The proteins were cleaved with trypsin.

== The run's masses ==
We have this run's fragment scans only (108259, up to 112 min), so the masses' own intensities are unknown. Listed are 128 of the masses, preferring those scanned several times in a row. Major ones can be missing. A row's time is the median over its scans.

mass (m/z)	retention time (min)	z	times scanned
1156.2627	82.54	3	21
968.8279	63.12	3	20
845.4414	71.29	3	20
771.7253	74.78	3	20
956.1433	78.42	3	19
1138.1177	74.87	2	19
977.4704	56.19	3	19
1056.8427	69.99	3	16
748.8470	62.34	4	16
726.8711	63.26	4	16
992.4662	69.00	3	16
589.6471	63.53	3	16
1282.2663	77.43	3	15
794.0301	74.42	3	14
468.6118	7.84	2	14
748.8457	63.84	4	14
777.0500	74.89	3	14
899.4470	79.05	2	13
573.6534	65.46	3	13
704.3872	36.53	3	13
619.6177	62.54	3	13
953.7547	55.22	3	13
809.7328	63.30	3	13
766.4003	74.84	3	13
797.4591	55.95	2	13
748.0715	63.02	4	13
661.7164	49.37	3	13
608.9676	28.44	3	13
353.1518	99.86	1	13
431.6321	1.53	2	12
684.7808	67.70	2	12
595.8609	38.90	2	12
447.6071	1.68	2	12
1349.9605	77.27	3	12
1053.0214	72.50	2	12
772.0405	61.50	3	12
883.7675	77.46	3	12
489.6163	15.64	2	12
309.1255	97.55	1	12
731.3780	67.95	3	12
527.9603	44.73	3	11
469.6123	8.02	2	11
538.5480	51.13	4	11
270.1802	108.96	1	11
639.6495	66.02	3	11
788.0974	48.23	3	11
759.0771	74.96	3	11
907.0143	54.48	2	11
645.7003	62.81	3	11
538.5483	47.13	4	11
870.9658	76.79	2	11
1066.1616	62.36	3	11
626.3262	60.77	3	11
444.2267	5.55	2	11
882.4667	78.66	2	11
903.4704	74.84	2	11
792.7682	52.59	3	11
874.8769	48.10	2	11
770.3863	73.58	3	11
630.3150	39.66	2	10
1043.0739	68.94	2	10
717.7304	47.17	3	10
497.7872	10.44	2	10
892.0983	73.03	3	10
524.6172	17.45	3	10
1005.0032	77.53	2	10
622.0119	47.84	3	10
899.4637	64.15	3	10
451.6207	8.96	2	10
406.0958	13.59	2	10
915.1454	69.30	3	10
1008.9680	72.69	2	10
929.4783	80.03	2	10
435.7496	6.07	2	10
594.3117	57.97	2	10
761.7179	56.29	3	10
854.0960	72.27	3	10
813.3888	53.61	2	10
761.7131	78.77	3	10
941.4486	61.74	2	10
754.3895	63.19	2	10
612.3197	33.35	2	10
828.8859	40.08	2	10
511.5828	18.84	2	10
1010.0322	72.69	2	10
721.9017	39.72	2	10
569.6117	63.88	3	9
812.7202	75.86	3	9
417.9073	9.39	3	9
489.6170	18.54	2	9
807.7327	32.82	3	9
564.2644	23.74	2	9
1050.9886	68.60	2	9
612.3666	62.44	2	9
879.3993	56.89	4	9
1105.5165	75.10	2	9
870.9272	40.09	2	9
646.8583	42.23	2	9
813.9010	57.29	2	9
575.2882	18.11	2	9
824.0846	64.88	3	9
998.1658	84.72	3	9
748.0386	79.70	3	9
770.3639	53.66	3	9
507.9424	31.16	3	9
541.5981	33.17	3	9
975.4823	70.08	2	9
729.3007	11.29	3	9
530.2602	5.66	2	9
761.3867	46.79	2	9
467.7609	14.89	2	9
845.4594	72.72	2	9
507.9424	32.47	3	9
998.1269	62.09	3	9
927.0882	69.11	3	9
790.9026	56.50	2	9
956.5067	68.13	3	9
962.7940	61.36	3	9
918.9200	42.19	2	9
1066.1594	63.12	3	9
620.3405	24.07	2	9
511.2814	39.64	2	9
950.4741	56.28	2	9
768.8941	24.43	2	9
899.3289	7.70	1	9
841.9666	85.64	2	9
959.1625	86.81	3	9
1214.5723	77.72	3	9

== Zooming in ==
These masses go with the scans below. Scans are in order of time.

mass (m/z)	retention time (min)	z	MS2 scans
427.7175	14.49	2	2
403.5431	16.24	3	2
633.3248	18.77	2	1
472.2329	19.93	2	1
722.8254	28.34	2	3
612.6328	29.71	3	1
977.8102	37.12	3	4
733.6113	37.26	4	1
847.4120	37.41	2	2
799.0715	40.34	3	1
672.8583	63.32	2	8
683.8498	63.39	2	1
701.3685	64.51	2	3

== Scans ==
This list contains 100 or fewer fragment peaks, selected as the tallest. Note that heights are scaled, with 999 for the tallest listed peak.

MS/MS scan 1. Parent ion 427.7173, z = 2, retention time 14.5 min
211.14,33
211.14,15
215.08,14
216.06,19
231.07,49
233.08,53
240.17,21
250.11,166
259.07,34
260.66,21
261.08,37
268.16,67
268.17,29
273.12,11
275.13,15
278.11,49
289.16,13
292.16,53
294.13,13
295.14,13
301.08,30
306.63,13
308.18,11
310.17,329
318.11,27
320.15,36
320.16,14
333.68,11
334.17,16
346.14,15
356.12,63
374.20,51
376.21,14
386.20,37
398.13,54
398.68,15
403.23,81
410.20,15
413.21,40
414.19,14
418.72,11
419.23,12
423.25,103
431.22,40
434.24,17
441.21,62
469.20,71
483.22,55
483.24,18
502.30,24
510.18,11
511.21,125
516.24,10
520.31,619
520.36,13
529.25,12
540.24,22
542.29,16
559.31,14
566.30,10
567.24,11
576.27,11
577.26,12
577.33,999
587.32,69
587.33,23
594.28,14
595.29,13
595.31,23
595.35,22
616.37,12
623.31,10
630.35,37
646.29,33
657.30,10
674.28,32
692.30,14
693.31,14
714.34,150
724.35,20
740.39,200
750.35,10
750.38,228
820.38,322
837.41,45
Leading candidate: NYGPLYK, probability 0.99
Peaks accounted for:
310.17 y2
423.25 y3
520.31 y4
260.66 y4(2+)
577.33 y5
289.16 y5(2+)
740.39 y6
278.11 b2
292.16 y2-H2O
502.30 y4-H2O
261.08 b2-NH3
318.11 b3-NH3
250.11 a2
418.72 precursor-H2O(2+)
374.20 int(PLY)
431.22 int(YGPL)

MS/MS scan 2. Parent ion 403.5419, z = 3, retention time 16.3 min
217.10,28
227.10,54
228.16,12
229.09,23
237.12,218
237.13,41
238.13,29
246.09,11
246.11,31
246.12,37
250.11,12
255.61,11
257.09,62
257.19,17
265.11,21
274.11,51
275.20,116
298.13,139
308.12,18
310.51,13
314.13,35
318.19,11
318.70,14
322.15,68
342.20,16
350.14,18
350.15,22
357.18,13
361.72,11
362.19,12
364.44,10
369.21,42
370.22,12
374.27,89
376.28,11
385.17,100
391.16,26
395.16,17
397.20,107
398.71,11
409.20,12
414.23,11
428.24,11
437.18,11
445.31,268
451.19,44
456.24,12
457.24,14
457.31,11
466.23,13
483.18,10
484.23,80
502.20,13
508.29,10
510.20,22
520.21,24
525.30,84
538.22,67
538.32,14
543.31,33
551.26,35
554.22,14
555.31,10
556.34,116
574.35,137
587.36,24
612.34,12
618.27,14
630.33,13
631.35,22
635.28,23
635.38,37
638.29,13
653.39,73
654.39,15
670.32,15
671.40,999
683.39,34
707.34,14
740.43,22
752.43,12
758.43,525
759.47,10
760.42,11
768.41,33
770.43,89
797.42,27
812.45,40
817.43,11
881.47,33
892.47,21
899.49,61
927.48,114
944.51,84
Leading candidate: TYWSPEAVKK, probability 0.99
Peaks accounted for:
275.20 y2
374.27 y3
445.31 y4
574.35 y5
671.40 y6
758.43 y7
944.51 y8
265.11 b2
451.19 b3
538.22 b4
635.28 b5
556.34 y5-H2O
653.39 y6-H2O
740.43 y7-H2O
927.48 y8-NH3
520.21 b4-H2O
237.12 a2
298.13 int(PEA)
322.15 int(YW-CO)
350.15 int(YW)
385.17 int(SPEA)
397.20 int(PEAV)
428.24 int(EAVK)
437.18 int(YWS)
525.30 int(PEAVK)

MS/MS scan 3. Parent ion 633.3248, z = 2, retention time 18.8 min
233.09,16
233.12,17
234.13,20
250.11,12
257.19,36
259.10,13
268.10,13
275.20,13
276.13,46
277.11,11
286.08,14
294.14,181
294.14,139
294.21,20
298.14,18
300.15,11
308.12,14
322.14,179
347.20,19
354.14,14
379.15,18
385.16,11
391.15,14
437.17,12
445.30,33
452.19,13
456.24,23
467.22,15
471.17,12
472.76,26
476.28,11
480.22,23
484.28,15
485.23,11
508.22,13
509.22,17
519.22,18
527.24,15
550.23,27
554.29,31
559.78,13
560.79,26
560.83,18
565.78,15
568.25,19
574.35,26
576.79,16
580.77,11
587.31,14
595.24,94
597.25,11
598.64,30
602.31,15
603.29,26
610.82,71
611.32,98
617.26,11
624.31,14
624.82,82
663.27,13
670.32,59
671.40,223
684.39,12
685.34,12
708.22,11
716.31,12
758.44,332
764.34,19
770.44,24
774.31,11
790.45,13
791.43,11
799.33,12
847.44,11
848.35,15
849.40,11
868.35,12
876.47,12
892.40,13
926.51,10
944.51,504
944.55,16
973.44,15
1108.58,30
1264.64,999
Relative to scan 2, this peptide measures about 57.03 Da heavier. The peaks in common include that scan's y2, y4, y5, y6, y7 and y8. Moved by the same mass: that scan's b2 to 322.14, b3 to 508.22, b4 to 595.24.
Leading candidate: (cam)-TYWSPEAVKK, probability 0.70
Peaks accounted for:
275.20 y2
445.30 y4
574.35 y5
671.40 y6
758.44 y7
944.51 y8
472.76 y8(2+)
554.29 y9(2+)
322.14 b2
508.22 b3
595.24 b4
257.19 y2-H2O
926.51 y8-H2O
973.44 b8-H2O
294.14 a2
480.22 a3
624.82 precursor-NH3(2+)
298.14 int(PEA)
300.15 int(EAV)

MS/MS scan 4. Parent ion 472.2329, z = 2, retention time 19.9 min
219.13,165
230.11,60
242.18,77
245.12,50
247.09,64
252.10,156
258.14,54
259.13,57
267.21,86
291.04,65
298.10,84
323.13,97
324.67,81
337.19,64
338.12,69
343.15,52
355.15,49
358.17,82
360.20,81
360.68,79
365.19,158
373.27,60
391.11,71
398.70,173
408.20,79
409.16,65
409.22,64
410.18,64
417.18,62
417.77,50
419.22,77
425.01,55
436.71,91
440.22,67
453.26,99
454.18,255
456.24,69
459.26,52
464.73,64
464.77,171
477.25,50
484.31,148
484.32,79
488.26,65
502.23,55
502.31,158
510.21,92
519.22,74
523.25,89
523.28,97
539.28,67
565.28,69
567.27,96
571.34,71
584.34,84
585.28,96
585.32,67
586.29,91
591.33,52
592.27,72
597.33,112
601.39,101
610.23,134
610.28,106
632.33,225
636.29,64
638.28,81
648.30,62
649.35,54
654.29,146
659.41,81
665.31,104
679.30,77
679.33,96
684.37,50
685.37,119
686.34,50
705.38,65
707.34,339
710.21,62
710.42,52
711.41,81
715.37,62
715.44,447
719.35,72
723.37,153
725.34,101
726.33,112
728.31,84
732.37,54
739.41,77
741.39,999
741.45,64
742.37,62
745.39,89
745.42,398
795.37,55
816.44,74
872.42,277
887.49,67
Leading candidate: AMGGHIGTSL, probability 0.99
Peaks accounted for:
684.37 y7
741.39 y8
872.42 y9
436.71 y9(2+)
454.18 b5
567.27 b6
725.34 b8
723.37 y8-H2O
707.34 b8-H2O
365.19 int(GGHI)
409.22 int(HIGT)

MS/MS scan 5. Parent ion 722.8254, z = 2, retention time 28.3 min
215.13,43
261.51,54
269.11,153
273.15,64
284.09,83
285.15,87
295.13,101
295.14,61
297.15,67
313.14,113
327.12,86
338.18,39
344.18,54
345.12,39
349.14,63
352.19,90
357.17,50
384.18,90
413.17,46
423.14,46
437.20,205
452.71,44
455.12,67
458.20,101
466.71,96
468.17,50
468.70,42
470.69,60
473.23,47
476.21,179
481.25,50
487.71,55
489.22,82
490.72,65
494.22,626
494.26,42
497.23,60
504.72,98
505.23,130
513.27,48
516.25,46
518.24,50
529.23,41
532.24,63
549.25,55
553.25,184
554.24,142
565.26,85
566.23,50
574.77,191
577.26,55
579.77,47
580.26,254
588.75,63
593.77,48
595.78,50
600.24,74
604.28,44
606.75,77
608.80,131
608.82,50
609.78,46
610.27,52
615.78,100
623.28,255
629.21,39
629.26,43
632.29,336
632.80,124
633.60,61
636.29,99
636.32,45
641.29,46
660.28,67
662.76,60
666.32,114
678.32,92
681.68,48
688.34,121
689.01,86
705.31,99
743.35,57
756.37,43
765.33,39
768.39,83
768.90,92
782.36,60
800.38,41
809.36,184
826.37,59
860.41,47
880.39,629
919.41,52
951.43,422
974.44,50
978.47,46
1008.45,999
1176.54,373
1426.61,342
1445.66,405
Leading candidate: TLHPDNMAAGPASY, probability 0.99
Peaks accounted for:
269.11 y2
437.20 y4
494.22 y5
565.26 y6
636.29 y7
615.78 y12(2+)
352.19 b3
678.32 b6
809.36 b7
880.39 b8
951.43 b9
1008.45 b10
504.72 b10(2+)
553.25 b11(2+)
1176.54 b12
632.29 b13(2+)
476.21 y5-H2O
606.75 y12-H2O(2+)
579.77 b12-H2O(2+)
580.26 b12-NH3(2+)
623.28 b13-H2O(2+)

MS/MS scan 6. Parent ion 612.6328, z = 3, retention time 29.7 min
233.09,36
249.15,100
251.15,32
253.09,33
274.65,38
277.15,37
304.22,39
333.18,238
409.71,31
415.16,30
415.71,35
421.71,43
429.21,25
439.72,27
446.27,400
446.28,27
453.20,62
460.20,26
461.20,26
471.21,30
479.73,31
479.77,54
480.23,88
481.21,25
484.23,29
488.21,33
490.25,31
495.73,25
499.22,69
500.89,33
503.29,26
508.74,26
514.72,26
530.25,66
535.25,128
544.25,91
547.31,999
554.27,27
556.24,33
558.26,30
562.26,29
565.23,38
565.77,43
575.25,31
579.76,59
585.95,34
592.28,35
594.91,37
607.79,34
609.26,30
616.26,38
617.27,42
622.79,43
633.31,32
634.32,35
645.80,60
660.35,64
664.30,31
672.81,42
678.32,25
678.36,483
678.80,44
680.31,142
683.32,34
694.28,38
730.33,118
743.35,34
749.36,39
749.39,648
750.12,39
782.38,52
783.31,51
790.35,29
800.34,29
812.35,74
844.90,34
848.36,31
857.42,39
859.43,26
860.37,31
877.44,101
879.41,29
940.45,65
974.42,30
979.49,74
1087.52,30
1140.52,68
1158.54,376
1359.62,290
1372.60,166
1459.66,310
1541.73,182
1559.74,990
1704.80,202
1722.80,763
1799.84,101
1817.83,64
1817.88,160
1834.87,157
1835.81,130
Leading candidate: IYVTHDQTEAMTLGTR, probability 0.99
Peaks accounted for:
333.18 y3
446.27 y4
547.31 y5
678.36 y6
749.39 y7
439.72 y8(2+)
979.49 y9
490.25 y9(2+)
554.27 y10(2+)
1359.62 y12
680.31 y12(2+)
1559.74 y14
1722.80 y15
277.15 b2
857.42 b7
429.21 b7(2+)
479.73 b8(2+)
1087.52 b9
544.25 b9(2+)
1158.54 b10
579.76 b10(2+)
660.35 y6-H2O
1541.73 y14-H2O
1704.80 y15-H2O
940.45 b8-H2O
471.21 b8-NH3(2+)
535.25 b9-H2O(2+)
1140.52 b10-H2O
1372.60 b12-H2O
743.35 b13-H2O(2+)
249.15 a2
233.09 int(MT)
453.20 int(VTHD)

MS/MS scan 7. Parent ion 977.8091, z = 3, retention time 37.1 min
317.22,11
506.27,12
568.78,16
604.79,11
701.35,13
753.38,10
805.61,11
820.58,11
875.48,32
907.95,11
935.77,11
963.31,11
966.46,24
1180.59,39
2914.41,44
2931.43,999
Leading candidate: DLGTGKEQHITITAGSNMSDSDIDKAVK, probability 0.60
Peaks accounted for:
317.22 y3
875.48 y8
604.79 y11(2+)
701.35 b7
966.46 b9
1180.59 b11
753.38 b15-NH3(2+)
2931.43 precursor

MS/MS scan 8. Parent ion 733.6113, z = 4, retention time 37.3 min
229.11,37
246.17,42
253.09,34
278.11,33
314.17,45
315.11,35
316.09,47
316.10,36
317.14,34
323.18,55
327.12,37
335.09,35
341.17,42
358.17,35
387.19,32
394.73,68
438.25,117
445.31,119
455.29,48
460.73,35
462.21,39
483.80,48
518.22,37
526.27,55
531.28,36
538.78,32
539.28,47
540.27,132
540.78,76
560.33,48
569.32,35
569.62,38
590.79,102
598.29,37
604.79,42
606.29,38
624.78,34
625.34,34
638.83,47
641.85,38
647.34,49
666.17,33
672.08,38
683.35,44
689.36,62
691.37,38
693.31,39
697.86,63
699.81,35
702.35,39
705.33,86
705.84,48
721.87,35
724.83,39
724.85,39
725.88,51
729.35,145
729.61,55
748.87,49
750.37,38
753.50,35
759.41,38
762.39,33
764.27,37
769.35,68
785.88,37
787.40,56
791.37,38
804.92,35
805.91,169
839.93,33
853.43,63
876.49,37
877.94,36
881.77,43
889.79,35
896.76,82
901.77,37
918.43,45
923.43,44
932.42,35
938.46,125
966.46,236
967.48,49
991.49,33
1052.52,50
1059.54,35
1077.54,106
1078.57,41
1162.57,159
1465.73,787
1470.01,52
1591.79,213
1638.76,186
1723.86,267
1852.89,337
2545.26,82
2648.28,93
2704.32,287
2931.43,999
Leading candidate: DLGTGKEQHITITAGSNMSDSDIDKAVK, probability 0.99
Peaks accounted for:
445.31 y4
560.33 y5
394.73 y7(2+)
438.25 y8(2+)
1077.54 y10
539.28 y10(2+)
604.79 y11(2+)
705.33 y13(2+)
769.35 y15(2+)
1638.76 y16
1852.89 y18
787.40 y22(3+)
2545.26 y24
901.77 y26(3+)
229.11 b2
387.19 b4
966.46 b9
540.27 b10(2+)
590.79 b11(2+)
647.34 b12(2+)
697.86 b13(2+)
1723.86 b17
791.37 b23(3+)
1059.54 y10-H2O
724.85 y14-H2O(2+)
918.43 y18-NH3(2+)
531.28 b10-H2O(2+)
1162.57 b11-H2O
638.83 b12-NH3(2+)
689.36 b13-NH3(2+)
1591.79 b16-H2O
853.43 b17-H2O(2+)
729.35 precursor-NH3(4+)
2931.43 precursor
317.14 int(TAGS)
729.61 precursor-NH3(4+)+i

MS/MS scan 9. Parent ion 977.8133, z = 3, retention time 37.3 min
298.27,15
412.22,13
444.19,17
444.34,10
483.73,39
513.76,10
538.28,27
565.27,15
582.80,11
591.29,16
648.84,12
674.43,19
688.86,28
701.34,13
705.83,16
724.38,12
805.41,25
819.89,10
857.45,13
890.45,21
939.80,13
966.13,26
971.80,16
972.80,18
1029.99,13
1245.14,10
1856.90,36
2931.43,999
Leading candidate: DLGTGKEQHITITAGSNMSDSDIDKAVK, probability 0.60
Peaks accounted for:
819.89 y16(2+)
701.34 b7
483.73 b9(2+)
805.41 b16(2+)
688.86 b13-H2O(2+)
724.38 b14-H2O(2+)
971.80 precursor-H2O(3+)
2931.43 precursor

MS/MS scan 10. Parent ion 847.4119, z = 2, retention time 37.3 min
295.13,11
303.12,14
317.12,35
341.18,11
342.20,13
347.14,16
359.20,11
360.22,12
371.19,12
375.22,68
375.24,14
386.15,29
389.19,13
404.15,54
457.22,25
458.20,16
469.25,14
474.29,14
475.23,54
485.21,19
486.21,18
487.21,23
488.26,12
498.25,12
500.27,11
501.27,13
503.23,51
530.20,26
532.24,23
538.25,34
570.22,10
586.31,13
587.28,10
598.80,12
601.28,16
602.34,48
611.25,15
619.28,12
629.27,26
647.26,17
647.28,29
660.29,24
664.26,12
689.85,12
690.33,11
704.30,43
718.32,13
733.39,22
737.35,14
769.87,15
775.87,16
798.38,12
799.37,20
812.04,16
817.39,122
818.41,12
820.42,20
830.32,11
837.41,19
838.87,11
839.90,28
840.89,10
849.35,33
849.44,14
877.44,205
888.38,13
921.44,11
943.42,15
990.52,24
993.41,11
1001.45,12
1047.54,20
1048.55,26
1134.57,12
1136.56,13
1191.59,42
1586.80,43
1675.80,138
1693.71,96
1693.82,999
Leading candidate: VGC(cam)SVGSGIGSMQVVEK, probability 0.99
Peaks accounted for:
375.22 y3
474.29 y4
602.34 y5
733.39 y6
820.42 y7
877.44 y8
990.52 y9
1047.54 y10
1134.57 y11
1191.59 y12
317.12 b3
404.15 b4
503.23 b5
647.28 b7
704.30 b8
817.39 b9
386.15 b4-H2O
485.21 b5-H2O
629.27 b7-H2O
799.37 b9-H2O
943.42 b11-H2O
475.23 a5
619.28 a7
1693.82 precursor
347.14 int(C(cam)SV)
1048.55 y10+i

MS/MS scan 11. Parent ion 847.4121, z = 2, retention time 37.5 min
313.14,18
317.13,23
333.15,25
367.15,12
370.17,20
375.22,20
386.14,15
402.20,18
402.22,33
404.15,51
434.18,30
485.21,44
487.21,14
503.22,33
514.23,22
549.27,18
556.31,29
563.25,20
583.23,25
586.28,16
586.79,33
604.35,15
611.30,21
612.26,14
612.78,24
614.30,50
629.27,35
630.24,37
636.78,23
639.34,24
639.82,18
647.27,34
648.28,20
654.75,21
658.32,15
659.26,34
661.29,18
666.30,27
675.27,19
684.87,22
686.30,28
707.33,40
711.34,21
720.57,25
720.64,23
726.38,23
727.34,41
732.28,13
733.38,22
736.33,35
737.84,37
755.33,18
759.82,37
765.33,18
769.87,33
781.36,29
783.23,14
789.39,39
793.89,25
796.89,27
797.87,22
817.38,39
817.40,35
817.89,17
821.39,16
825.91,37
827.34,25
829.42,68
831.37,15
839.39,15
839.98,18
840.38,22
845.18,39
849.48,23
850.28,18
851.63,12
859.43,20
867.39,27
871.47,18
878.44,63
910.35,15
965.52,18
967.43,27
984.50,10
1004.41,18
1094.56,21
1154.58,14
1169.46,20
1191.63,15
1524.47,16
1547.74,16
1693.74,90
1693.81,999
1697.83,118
Same precursor as scan 10 and at about the same time. Recurring here: scan 10's b3, b4, b5, b7, b9, y3 and y6.
Leading candidate: VGC(cam)SVGSGIGSMQVVEK, probability 0.90
Peaks accounted for:
375.22 y3
733.38 y6
797.87 y16(2+)
317.13 b3
404.15 b4
503.22 b5
647.27 b7
817.38 b9
1547.74 b16
859.43 y8-H2O
386.14 b4-H2O
485.21 b5-H2O
629.27 b7-H2O
686.30 b8-H2O
789.39 a9
1693.81 precursor

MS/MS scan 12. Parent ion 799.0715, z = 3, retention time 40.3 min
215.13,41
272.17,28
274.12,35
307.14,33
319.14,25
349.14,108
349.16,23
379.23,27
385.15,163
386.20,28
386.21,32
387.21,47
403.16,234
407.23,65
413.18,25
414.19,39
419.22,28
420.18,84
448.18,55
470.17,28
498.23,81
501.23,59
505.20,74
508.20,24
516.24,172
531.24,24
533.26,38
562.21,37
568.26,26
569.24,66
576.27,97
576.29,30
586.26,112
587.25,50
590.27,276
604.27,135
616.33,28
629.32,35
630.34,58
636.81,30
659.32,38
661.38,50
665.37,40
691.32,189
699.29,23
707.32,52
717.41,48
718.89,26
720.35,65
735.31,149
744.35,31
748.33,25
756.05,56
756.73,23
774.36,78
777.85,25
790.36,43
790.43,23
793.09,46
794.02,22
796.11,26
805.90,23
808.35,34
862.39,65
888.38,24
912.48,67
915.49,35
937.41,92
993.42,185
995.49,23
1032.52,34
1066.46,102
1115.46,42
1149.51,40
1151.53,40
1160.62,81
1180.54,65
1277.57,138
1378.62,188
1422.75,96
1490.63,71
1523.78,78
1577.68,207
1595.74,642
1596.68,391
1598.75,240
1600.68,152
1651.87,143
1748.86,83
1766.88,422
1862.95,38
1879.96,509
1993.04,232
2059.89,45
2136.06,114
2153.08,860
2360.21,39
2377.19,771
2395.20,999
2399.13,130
Leading candidate: EIC(cam)LLDQTYVKAEDGKQSVAK, probability 0.99
Peaks accounted for:
717.41 y7
1032.52 y10
1160.62 y11
630.34 y12(2+)
1422.75 y13
1523.78 y14
1651.87 y15
1766.88 y16
1879.96 y17
1993.04 y18
2153.08 y19
756.05 y20(3+)
403.16 b3
516.24 b4
629.32 b5
744.35 b6
387.21 y4-NH3
1748.86 y16-H2O
1862.95 y17-NH3
2136.06 y19-NH3
385.15 b3-H2O
498.23 b4-H2O
215.13 a2
2395.20 precursor
508.20 int(DQTY)
Looks chimeric with: SMTQGVMGNTPWC(cam)K, charge 2, m/z 798.85; its peaks: y2 307.14, b4 448.18, b5 505.20, y4 590.27, b6 604.27, y5 691.32, b7 735.31, y7 862.39, y8 993.42, y10 1149.51, y11 1277.57, y12 1378.62

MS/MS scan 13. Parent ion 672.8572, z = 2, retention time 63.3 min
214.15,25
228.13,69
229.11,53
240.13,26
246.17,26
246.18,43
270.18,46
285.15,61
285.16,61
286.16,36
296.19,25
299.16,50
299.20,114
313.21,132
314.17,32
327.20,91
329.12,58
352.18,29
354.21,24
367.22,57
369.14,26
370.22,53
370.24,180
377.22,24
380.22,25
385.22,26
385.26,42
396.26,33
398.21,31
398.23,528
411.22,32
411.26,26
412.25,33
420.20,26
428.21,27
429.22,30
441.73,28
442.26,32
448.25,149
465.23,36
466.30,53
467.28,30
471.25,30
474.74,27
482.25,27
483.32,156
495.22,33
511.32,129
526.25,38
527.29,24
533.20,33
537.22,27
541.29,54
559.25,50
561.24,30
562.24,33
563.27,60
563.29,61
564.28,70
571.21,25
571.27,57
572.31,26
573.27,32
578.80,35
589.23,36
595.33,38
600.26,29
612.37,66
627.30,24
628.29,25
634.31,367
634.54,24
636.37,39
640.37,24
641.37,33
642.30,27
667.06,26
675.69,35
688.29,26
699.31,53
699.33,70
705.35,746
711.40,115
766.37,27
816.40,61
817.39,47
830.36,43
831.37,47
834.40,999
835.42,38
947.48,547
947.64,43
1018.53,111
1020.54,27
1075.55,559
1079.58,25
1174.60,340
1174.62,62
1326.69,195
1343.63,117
Leading candidate: GLVGAIEAADAMVK, probability 0.99
Peaks accounted for:
246.18 y2
377.22 y3
448.25 y4
563.29 y5
634.31 y6
705.35 y7
834.40 y8
947.48 y9
1018.53 y10
1075.55 y11
1174.62 y12
270.18 b3
327.20 b4
398.23 b5
511.32 b6
640.37 b7
711.40 b8
816.40 y8-H2O
817.39 y8-NH3
465.23 y9-H2O(2+)
578.80 y12-H2O(2+)
380.22 b5-H2O
483.32 a6
612.37 a7
314.17 int(AIE)

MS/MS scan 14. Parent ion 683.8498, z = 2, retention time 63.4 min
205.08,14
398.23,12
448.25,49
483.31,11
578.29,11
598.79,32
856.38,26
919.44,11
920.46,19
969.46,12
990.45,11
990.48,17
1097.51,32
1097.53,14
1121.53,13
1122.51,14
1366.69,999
Leading candidate: GLVGAIEAADAMVK with a sodium ion in place of a proton (+21.982 Da) (unlocalised), probability 0.40
Peaks accounted for:
448.25 y4
856.38 y8
969.46 y9
1097.53 y11
598.79 y12(2+)
398.23 b5
919.44 b10
990.48 b11
1121.53 b12
1366.69 precursor

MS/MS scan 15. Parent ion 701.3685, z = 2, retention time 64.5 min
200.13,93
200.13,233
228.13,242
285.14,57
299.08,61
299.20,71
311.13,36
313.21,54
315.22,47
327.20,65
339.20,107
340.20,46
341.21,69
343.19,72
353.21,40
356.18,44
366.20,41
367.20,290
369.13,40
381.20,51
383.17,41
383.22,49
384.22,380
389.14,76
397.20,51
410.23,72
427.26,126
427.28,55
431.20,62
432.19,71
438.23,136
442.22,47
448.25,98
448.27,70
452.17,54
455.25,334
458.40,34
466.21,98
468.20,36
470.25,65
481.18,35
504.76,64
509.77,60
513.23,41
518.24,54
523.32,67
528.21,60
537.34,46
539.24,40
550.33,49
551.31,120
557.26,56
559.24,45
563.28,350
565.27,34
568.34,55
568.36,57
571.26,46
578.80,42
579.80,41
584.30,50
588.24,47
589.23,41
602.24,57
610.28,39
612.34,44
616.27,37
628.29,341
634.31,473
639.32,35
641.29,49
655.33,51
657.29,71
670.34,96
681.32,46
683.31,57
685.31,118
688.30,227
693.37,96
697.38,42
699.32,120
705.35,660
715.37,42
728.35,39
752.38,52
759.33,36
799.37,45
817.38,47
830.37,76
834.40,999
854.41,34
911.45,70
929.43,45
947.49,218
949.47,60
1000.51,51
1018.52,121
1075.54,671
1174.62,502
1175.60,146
Relative to scan 13, this peptide measures about 57.02 Da heavier. Recurring here: scan 13's y5, y6, y7, y8, y9, y10, y11 and y12. Moved by the same mass: that scan's b3 to 327.20, b4 to 384.22, b5 to 455.25, b6 to 568.34, b7 to 697.38.
Leading candidate: (cam)-GLVGAIEAADAMVK, probability 0.60
Peaks accounted for:
448.25 y4
563.28 y5
634.31 y6
705.35 y7
834.40 y8
947.49 y9
1018.52 y10
509.77 y10(2+)
1075.54 y11
1174.62 y12
228.13 b2
327.20 b3
384.22 b4
455.25 b5
568.34 b6
697.38 b7
817.38 y8-NH3
1000.51 y10-H2O
578.80 y12-H2O(2+)
366.20 b4-H2O
550.33 b6-H2O
200.13 a2
299.20 a3
341.21 int(LVGA)
389.14 int(ADAM)

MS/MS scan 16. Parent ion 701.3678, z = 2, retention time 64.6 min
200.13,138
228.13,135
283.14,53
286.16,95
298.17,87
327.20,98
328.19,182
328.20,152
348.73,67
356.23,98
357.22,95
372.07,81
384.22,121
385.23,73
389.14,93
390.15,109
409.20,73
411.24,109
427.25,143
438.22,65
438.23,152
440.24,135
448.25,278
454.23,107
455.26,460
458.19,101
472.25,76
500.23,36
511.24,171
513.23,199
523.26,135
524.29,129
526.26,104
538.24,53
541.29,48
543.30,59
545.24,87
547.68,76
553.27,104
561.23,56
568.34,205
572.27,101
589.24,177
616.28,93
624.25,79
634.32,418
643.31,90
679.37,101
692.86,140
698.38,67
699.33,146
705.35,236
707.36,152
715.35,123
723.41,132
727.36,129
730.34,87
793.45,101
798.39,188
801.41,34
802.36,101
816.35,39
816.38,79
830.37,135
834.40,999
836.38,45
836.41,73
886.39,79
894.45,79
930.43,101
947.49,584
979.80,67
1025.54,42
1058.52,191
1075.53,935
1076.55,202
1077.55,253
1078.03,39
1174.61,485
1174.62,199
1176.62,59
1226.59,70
Compared with scan 13, the neutral mass is about 57.02 Da heavier. Recurring here: that scan's y4, y6, y7, y8, y9, y11 and y12. Moved by the same mass: scan 13's b3 to 327.20, b4 to 384.22, b5 to 455.26, b6 to 568.34.
Leading candidate: (cam)-GLVGAIEAADAMVK, probability 0.75
Peaks accounted for:
448.25 y4
634.32 y6
705.35 y7
834.40 y8
947.49 y9
1075.53 y11
1174.61 y12
327.20 b3
384.22 b4
455.26 b5
568.34 b6
1025.54 b11
816.38 y8-H2O
930.43 y9-NH3
1058.52 y11-NH3
679.37 b7-H2O
200.13 a2
356.23 a4
692.86 precursor-NH3(2+)

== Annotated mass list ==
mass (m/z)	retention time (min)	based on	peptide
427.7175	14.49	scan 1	NYGPLYK
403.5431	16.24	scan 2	TYWSPEAVKK
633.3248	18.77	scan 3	(cam)-TYWSPEAVKK (uncertain)
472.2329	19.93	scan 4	AMGGHIGTSL
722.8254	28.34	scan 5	TLHPDNMAAGPASY
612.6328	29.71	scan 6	IYVTHDQTEAMTLGTR
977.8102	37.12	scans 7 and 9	DLGTGKEQHITITAGSNMSDSDIDKAVK (uncertain)
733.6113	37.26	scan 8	DLGTGKEQHITITAGSNMSDSDIDKAVK
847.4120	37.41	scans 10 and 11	VGC(cam)SVGSGIGSMQVVEK
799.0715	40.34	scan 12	EIC(cam)LLDQTYVKAEDGKQSVAK
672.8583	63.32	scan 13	GLVGAIEAADAMVK
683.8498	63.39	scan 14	GLVGAIEAADAMVK with a sodium ion in place of a proton (+21.982 Da) (unlocalised) (only a guess)
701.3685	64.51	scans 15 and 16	(cam)-GLVGAIEAADAMVK (uncertain)